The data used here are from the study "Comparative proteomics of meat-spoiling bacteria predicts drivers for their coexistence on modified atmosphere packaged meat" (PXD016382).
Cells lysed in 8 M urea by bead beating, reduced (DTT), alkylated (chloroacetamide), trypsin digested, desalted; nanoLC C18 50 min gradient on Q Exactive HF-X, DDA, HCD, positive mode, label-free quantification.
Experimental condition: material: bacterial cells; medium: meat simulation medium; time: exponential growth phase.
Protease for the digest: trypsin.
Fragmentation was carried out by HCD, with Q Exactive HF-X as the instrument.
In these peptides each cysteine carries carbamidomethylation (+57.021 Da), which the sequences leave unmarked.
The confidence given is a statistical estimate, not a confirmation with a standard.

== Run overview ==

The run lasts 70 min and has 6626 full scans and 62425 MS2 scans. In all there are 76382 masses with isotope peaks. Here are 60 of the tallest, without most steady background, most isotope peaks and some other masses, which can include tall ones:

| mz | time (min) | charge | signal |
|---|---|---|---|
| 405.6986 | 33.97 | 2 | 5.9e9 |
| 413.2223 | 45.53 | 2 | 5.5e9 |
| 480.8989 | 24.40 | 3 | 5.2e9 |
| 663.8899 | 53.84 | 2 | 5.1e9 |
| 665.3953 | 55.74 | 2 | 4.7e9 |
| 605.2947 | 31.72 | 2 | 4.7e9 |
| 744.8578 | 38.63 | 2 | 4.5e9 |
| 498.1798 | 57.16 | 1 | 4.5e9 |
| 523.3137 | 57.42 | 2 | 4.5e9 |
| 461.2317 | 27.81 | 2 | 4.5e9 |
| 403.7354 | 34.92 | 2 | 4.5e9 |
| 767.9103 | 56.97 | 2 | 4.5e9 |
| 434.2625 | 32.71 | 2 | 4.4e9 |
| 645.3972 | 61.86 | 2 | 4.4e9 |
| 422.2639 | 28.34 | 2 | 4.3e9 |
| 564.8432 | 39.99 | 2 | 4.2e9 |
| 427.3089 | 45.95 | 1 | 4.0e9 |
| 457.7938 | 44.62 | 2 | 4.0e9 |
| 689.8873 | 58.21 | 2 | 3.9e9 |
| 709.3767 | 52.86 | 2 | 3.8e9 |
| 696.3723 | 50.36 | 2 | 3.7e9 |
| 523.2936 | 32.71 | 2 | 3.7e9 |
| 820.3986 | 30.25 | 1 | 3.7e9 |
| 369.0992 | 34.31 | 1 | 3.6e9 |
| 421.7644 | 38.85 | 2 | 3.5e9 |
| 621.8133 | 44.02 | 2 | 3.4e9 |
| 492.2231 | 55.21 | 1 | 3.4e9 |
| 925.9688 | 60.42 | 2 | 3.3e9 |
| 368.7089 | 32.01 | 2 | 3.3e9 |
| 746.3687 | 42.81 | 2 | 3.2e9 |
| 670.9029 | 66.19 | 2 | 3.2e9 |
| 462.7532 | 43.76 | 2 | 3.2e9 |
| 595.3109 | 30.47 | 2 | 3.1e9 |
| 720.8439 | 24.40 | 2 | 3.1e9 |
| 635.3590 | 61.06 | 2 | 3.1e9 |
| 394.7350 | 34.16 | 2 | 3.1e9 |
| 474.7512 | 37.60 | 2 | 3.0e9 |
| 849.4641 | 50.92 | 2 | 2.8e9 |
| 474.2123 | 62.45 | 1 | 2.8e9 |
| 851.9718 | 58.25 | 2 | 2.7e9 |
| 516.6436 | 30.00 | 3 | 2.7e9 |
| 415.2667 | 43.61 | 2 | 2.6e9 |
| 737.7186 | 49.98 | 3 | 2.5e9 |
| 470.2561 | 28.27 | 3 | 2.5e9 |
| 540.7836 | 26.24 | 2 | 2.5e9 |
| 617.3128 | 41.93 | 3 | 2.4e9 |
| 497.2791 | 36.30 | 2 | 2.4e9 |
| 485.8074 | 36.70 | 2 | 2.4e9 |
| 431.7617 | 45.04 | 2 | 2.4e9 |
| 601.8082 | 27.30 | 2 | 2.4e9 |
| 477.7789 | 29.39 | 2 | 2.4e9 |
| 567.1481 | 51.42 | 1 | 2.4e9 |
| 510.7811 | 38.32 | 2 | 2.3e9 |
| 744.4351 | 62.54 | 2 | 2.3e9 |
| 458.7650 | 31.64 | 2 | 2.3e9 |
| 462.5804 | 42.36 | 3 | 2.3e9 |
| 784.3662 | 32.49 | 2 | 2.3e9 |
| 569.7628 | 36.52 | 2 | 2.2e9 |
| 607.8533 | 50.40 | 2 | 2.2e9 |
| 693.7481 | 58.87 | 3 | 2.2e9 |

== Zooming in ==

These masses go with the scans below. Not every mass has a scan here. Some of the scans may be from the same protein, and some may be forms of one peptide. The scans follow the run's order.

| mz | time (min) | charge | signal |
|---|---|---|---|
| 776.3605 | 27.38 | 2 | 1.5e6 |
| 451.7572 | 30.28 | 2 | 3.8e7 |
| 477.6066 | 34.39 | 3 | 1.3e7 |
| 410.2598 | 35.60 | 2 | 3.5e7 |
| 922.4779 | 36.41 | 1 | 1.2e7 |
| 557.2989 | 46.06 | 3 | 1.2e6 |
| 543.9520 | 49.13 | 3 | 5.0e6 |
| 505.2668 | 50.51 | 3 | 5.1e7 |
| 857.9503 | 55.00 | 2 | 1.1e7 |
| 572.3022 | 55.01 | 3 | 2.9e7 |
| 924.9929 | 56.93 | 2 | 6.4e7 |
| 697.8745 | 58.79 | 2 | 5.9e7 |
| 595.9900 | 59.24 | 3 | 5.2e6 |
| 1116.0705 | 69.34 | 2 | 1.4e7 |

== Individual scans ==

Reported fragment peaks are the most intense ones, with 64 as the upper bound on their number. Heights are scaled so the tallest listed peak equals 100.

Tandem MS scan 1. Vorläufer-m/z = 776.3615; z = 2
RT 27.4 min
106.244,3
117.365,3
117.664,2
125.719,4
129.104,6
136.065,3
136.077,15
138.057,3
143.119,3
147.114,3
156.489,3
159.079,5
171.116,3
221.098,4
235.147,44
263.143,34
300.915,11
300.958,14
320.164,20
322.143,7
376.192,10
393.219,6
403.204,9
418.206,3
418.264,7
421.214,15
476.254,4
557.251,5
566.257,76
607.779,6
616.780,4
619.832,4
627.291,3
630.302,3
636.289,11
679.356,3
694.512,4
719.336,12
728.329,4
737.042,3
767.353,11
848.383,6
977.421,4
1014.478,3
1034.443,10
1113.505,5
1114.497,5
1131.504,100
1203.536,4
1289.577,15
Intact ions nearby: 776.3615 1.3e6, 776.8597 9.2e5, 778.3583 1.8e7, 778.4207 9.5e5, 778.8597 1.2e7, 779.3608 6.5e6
First choice: VYGTPGEEGGENGSAK [0.99]
From: Peptidase M20 domain-containing protein 2 (RAK27_14955, A0AAW9K288)
Peak identities:
129.104,y1-H2O
136.077,immonium Y
147.114,y1
159.079,int GT
235.147,a2
263.143,b2
320.164,b3
322.143,int YGT
393.219,a4
403.204,b4-H2O
421.214,b4
476.254,y5
557.251,y12-H2O++
566.257,y12++
607.779,y13-H2O++
616.780,y13++
636.289,y14-H2O++
719.336,y8
767.353,p-H2O++
848.383,y9
977.421,y10
1034.443,y11
1113.505,y12-H2O
1131.504,y12
1289.577,y14

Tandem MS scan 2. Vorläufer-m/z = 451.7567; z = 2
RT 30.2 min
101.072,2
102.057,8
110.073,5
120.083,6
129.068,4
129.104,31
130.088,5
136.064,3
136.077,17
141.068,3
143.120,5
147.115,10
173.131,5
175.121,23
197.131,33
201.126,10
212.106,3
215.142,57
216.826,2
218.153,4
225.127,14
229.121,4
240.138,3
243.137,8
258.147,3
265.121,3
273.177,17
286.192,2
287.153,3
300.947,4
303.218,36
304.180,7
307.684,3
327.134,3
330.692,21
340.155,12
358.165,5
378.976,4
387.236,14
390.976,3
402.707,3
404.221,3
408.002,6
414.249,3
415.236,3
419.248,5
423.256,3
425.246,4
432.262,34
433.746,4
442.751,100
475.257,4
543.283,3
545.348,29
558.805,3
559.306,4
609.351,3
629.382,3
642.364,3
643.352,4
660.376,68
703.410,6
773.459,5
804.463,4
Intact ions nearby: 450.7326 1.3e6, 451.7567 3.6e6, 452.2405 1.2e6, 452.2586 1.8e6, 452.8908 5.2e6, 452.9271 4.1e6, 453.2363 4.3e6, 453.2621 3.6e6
First choice: ELDLEKR [0.99]
From: Phosphate-specific transport system accessory protein PhoU (phoU, A0AAW9K502)
Peak identities:
102.057,a1
175.121,y1
201.126,int LD-CO
215.142,a2
225.127,b2-H2O
229.121,int LD
240.138,int EK-H2O
243.137,b2
258.147,int EK
273.177,y4++
286.192,y2-NH3
303.218,y2
330.692,y5++
340.155,b3-H2O
358.165,b3
387.236,y6++
414.249,y3-H2O
415.236,y3-NH3
432.262,y3
442.751,p-H2O++
545.348,y4
642.364,y5-H2O
643.352,y5-NH3
660.376,y5
773.459,y6

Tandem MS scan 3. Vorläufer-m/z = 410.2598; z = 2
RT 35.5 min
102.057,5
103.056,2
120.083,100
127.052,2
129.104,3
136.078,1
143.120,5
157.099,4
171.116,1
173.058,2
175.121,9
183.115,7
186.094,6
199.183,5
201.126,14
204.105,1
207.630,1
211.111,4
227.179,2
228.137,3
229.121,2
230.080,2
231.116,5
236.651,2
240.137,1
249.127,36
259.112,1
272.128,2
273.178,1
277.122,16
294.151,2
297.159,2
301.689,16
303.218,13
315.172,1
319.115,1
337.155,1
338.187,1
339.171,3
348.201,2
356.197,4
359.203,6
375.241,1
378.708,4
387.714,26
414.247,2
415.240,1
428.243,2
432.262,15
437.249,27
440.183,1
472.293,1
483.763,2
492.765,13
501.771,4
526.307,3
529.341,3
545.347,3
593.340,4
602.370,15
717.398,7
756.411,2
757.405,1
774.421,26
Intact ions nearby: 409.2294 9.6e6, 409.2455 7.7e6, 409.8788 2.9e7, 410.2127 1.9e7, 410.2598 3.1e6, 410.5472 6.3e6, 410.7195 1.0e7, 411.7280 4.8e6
First choice: IIVTVM[+15.9949]K [0.75]
From: Phosphate-specific transport system accessory protein PhoU (phoU, A0AAW9K502), if the peptide is right
Peak identities:
199.183,a2
227.179,b2
277.122,y2-NH3
294.151,y2
593.340,y5

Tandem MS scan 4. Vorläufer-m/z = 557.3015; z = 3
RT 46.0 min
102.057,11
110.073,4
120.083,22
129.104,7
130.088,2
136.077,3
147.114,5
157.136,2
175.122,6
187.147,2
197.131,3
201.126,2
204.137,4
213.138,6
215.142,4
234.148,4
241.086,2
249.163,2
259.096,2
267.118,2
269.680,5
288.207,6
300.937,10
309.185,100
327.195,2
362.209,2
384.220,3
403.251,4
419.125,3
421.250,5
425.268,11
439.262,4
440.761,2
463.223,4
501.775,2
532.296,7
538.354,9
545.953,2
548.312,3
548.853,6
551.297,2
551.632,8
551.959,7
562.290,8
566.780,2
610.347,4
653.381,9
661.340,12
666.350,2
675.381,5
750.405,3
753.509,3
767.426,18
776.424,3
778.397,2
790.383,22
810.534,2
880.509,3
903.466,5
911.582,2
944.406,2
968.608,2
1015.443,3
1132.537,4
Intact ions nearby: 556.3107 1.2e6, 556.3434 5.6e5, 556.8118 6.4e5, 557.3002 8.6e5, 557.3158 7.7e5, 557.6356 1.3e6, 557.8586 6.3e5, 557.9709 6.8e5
First choice: RVFEEELNDLHLR [0.99]
From: Phosphate-specific transport system accessory protein PhoU (phoU, A0AAW9K502)
Peak identities:
102.057,immonium E
110.073,immonium H
120.083,immonium F
175.122,y1
213.138,y3++
269.680,y4++
288.207,y2
327.195,y5++
384.220,y6++
403.251,b3
425.268,y3
440.761,y7++
532.296,b4
538.354,y4
551.297,p-H2O+++
551.632,p-NH3+++
566.780,b9++
653.381,y5
661.340,b5
750.405,y6-NH3
767.426,y6
790.383,b6
880.509,y7
903.466,b7
1132.537,b9
Probably mixed in: RLGISLLGTGK [z=2] - y1 147.114, y2 204.137, y4 362.209, b7 753.509, b8 810.534, b9 911.582, b10 968.608

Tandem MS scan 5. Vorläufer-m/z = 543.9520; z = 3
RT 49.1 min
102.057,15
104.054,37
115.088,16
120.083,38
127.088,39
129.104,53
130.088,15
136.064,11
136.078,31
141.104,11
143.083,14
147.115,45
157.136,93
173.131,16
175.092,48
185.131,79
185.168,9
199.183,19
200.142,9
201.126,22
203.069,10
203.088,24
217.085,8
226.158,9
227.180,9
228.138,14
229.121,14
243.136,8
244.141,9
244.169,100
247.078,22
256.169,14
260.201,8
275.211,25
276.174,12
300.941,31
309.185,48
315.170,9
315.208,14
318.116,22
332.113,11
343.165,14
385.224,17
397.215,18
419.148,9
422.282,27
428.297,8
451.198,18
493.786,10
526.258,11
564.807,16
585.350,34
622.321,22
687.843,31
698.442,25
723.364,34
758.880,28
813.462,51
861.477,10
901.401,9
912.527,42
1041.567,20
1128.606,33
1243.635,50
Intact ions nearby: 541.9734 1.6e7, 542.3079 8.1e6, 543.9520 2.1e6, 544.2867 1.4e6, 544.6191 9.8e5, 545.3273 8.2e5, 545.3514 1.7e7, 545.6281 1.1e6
First choice: IAAMDSEVDIYFKK [0.99]
From: Phosphate-specific transport system accessory protein PhoU (phoU, A0AAW9K502)
Peak identities:
102.057,immonium E
104.054,immonium M
115.088,int AA-CO
120.083,immonium F
129.104,y1-H2O
130.088,y1-NH3
136.078,immonium Y
143.083,int AA
147.115,y1
157.136,a2
175.092,int AM-CO
185.131,b2
201.126,int EV-CO
203.069,int DS
203.088,int AM
217.085,int SE
229.121,int EV
247.078,int MD
256.169,b3
275.211,y2
276.174,int FK
318.116,int AMD
332.113,int DSE
422.282,y3
564.807,y9++
585.350,y4
622.321,y10++
687.843,y11++
723.364,y12++
758.880,y13++
813.462,y6
912.527,y7
1041.567,y8
1128.606,y9
1243.635,y10

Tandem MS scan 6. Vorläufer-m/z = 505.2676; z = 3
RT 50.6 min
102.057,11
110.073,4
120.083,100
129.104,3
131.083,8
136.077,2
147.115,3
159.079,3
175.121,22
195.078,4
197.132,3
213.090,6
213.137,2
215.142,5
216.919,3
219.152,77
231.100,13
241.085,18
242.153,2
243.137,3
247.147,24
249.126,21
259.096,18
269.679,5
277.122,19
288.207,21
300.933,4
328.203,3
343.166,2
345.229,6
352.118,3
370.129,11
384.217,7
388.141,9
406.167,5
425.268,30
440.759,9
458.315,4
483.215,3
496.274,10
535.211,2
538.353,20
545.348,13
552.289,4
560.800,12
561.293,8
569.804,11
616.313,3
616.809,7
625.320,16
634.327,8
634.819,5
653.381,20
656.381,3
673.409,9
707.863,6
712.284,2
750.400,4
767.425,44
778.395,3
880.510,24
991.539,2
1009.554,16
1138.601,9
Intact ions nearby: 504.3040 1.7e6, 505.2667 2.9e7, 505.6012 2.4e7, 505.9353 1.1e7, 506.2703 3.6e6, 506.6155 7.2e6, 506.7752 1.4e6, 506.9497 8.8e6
Against scan 4, this peptide measures about 156.10 Da lighter. Recurring here: scan 4's y3++, y4, y4++, y5, y6, y6++, y7 and y7++. Shifted by that mass: scan 4's b3 to 247.147 (b2 here).
First choice: VFEEELNDLHLR [0.99]
From: Phosphate-specific transport system accessory protein PhoU (phoU, A0AAW9K502)
Peak identities:
102.057,immonium E
110.073,immonium H
120.083,immonium F
175.121,y1
213.137,y3++
215.142,int EL-CO
219.152,a2
231.100,int EE-CO
241.085,int EE-H2O
243.137,int EL
247.147,b2
249.126,int FE-CO
259.096,int EE
269.679,y4++
277.122,int FE
288.207,y2
343.166,int LND
370.129,int EEE-H2O
384.217,y6++
388.141,int EEE
406.167,int FEE
425.268,y3
440.759,y7++
496.274,y8-H2O++
535.211,int FEEE
538.353,y4
560.800,y9-H2O++
561.293,y9-NH3++
569.804,y9++
625.320,y10-H2O++
634.327,y10++
653.381,y5
707.863,y11++
750.400,y6-NH3
767.425,y6
880.510,y7
991.539,y8-H2O
1009.554,y8
1138.601,y9

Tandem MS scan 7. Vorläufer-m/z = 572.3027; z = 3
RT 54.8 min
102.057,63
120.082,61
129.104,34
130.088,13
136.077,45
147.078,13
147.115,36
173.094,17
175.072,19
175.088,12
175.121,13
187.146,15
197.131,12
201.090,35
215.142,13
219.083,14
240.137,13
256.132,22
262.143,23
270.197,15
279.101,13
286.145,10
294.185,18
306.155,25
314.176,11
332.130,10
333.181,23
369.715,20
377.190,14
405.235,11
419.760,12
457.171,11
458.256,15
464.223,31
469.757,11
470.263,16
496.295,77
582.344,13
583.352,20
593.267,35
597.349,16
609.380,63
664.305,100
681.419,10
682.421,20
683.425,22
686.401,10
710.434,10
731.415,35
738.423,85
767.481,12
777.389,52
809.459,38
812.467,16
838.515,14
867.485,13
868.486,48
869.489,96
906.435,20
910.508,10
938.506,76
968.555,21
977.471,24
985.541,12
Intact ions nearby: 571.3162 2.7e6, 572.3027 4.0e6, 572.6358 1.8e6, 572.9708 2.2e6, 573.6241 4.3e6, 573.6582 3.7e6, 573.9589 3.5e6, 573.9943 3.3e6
First choice: RIPEIEAEIAEMADK [0.99]
From: Phosphate-specific transport system accessory protein PhoU (phoU, A0AAW9K502)
Peak identities:
102.057,immonium E
129.104,y1-H2O
130.088,y1-NH3
147.115,y1
173.094,int EA-CO
175.121,b3-H2O++
201.090,int EA
240.137,b4-NH3++
262.143,y2
270.197,b2
314.176,int IEA
332.130,int AEM
333.181,y3
369.715,b6++
405.235,b7++
464.223,y4
469.757,b8++
496.295,b4
593.267,y5
609.380,b5
664.305,y6
738.423,b6
777.389,y7
809.459,b7
906.435,y8
910.508,a8
938.506,b8
977.471,y9

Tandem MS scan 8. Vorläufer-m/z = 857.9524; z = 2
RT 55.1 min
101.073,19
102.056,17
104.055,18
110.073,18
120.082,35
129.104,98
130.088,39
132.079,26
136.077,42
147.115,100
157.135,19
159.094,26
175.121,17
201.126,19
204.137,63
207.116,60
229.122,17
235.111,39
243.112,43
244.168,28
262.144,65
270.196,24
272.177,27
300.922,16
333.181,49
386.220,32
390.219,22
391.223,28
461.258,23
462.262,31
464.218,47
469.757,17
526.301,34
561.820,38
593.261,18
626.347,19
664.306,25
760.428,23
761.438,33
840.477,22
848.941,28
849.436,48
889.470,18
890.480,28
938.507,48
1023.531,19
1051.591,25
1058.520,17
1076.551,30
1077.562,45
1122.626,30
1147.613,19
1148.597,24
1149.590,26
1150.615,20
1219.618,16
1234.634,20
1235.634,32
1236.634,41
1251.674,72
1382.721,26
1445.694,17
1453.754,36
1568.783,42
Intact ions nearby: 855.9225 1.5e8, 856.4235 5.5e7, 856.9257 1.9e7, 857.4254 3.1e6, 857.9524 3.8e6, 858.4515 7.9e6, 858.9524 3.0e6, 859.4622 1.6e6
Same neutral mass as scan 7, at another charge and at about the same time. Recurring here: that scan's b2, b8, b8++, y1, y2, y3 and y6.
First choice: RIPEIEAEIAEMADK [0.99]
From: Phosphate-specific transport system accessory protein PhoU (phoU, A0AAW9K502)
Peak identities:
102.056,immonium E
104.055,immonium M
129.104,y1-H2O
130.088,y1-NH3
147.115,y1
262.144,y2
270.196,b2
333.181,y3
469.757,b8++
526.301,b9++
561.820,b10++
626.347,b11++
664.306,y6
848.941,p-H2O++
849.436,p-NH3++
938.507,b8
1051.591,b9
1122.626,b10
1251.674,b11
1382.721,b12
1445.694,y13
1453.754,b13
1568.783,b14

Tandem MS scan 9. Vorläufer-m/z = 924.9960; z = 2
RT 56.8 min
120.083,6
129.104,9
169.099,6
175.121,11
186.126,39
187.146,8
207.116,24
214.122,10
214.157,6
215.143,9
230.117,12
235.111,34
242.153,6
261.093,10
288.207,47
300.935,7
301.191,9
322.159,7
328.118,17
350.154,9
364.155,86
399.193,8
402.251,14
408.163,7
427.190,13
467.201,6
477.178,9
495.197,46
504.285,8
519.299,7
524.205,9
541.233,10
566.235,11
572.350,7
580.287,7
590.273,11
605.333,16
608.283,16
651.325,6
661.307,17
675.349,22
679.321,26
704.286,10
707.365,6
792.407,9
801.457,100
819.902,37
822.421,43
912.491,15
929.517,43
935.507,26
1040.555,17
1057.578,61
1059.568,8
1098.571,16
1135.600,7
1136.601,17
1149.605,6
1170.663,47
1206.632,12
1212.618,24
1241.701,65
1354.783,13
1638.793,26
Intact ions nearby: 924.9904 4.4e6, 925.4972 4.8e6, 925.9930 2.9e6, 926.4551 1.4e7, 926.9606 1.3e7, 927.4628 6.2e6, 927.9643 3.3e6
First choice: SFEMIALQQPVTTDLR [0.99]
From: Phosphate-specific transport system accessory protein PhoU (phoU, A0AAW9K502)
Peak identities:
120.083,immonium F
175.121,y1
207.116,a2
214.157,int LQ-CO
235.111,b2
242.153,int LQ
261.093,int EM
288.207,y2
364.155,b3
408.163,int FEM
467.201,a4
495.197,b4
504.285,y4
580.287,a5
590.273,b5-H2O
605.333,y5
608.283,b5
651.325,a6
661.307,b6-H2O
679.321,b6
792.407,b7
801.457,y7
912.491,y8-NH3
929.517,y8
1040.555,y9-NH3
1057.578,y9
1170.663,y10
1241.701,y11
1354.783,y12

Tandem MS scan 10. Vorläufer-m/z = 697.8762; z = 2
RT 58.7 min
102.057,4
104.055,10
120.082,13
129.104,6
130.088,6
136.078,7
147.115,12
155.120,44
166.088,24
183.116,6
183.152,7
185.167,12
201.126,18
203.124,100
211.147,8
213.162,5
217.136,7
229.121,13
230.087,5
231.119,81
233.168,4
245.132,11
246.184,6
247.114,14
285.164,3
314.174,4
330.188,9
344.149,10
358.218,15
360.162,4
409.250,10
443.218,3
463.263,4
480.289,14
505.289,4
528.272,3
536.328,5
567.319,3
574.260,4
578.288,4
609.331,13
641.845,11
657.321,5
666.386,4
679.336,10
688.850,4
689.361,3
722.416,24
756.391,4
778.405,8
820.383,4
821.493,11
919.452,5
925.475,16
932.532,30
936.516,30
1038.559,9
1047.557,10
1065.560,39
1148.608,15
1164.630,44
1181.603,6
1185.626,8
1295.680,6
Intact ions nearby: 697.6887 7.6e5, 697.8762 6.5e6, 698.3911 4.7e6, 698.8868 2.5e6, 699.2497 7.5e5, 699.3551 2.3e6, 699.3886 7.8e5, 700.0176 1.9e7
First choice: VMVEDVLEAYVK [0.99]
From: Phosphate-specific transport system accessory protein PhoU (phoU, A0AAW9K502)
Peak identities:
102.057,immonium E
104.055,immonium M
129.104,y1-H2O
130.088,y1-NH3
136.078,immonium Y
147.115,y1
185.167,int VL-CO
201.126,int VE-CO
203.124,a2
213.162,int VL
229.121,int VE
231.119,b2
246.184,y2
314.174,int LEA
330.188,b3
344.149,int VED
360.162,int MVE
409.250,y3
443.218,int VEDV
463.263,y4-NH3
480.289,y4
574.260,b5
609.331,y5
689.361,p-NH3++
722.416,y6
821.493,y7
936.516,y8
1047.557,y9-H2O
1065.560,y9
1164.630,y10
1295.680,y11

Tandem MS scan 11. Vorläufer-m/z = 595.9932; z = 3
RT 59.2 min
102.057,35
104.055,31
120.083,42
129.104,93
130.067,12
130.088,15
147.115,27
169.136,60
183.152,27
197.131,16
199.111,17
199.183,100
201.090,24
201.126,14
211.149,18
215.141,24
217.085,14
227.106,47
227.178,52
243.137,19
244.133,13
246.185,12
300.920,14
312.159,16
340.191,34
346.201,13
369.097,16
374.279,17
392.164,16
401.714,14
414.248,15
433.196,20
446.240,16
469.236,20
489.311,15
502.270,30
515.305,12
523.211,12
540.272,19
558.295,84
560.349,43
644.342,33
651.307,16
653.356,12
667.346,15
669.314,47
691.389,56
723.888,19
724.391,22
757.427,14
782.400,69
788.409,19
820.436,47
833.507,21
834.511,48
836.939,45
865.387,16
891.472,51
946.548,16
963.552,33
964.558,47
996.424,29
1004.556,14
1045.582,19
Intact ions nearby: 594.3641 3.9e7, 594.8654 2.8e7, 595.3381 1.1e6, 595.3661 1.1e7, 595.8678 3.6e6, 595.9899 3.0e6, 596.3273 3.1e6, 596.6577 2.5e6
First choice: IPEIEAEIAEMADKVK [0.90]
From: Phosphate-specific transport system accessory protein PhoU (phoU, A0AAW9K502)
Peak identities:
102.057,immonium E
104.055,immonium M
129.104,y1-H2O
130.088,y1-NH3
147.115,y1
183.152,a2
211.149,b2
246.185,y2
340.191,b3
346.201,y6++
374.279,y3
401.714,y7-H2O++
446.240,y8++
469.236,int PEIE
489.311,y4
540.272,int PEIEA
558.295,y10-H2O++
560.349,y5
653.356,b6
667.346,y12++
669.314,int PEIEAE
691.389,y6
723.888,y13++
724.391,y13++ isotope
782.400,b7
788.409,y14++
820.436,y7
836.939,y15++
891.472,y8
1004.556,y9

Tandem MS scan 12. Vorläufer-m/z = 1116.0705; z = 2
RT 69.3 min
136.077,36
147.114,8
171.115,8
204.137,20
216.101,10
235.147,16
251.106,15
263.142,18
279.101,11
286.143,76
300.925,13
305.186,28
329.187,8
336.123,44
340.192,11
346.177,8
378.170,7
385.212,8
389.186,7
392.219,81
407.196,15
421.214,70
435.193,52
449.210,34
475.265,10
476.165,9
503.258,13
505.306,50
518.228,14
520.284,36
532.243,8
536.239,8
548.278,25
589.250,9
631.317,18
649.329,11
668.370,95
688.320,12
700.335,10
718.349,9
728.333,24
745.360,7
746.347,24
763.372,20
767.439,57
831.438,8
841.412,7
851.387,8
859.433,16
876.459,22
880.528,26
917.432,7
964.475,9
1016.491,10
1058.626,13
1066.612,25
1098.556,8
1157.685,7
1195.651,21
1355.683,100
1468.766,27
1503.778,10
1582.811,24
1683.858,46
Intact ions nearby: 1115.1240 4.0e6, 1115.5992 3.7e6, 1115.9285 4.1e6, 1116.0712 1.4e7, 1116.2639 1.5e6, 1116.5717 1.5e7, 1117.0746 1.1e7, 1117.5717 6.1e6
First choice: IGDYVTNICEWIVYLSTGK [0.99]
From: Phosphate-specific transport system accessory protein PhoU (phoU, A0AAW9K502)
Peak identities:
136.077,immonium Y
147.114,y1
171.115,b2
204.137,y2
216.101,int TN
235.147,int YV-CO
251.106,int DY-CO
263.142,int YV
279.101,int DY
286.143,b3
305.186,y3
329.187,int TNI
336.123,int GDY
378.170,int DYV
392.219,y4
421.214,a4
435.193,int GDYV
449.210,b4
476.165,int CEW
505.306,y5
520.284,a5
548.278,b5
589.250,int ICEW
631.317,b6-H2O
649.329,b6
668.370,y6
745.360,b7-H2O
746.347,b7-NH3
763.372,b7
767.439,y7
859.433,b8-NH3
876.459,b8
880.528,y8
1066.612,y9
1195.651,y10
1355.683,y11
1468.766,y12
1582.811,y13
1683.858,y14

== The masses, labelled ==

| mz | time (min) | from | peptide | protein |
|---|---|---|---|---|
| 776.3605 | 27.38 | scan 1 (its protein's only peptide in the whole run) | VYGTPGEEGGENGSAK | Peptidase M20 domain-containing protein 2 (A0AAW9K288) (rests on one peptide) |
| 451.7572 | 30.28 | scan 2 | ELDLEKR | phoU |
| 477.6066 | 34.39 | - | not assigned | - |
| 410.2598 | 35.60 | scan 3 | IIVTVM[+15.9949]K (uncertain) | phoU, if the peptide is right |
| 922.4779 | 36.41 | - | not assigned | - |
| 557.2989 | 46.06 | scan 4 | RVFEEELNDLHLR | phoU |
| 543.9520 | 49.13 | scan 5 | IAAMDSEVDIYFKK | phoU |
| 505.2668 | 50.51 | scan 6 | VFEEELNDLHLR | phoU |
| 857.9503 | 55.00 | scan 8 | RIPEIEAEIAEMADK | phoU |
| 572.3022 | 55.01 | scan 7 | RIPEIEAEIAEMADK | phoU |
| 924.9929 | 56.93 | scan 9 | SFEMIALQQPVTTDLR | phoU |
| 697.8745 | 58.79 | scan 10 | VMVEDVLEAYVK | phoU |
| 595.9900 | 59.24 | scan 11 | IPEIEAEIAEMADKVK | phoU |
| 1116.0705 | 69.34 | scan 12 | IGDYVTNICEWIVYLSTGK | phoU |

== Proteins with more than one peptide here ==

- Scans 2, 4, 5, 6, 7, 8, 9, 10, 11 and 12: 9 peptides of Phosphate-specific transport system accessory protein PhoU (phoU, A0AAW9K502). These scans cover residues 3-15, 56-78, 112-140, 149-162 and 194-212 of its 222 residues. Scan 3 may belong here too.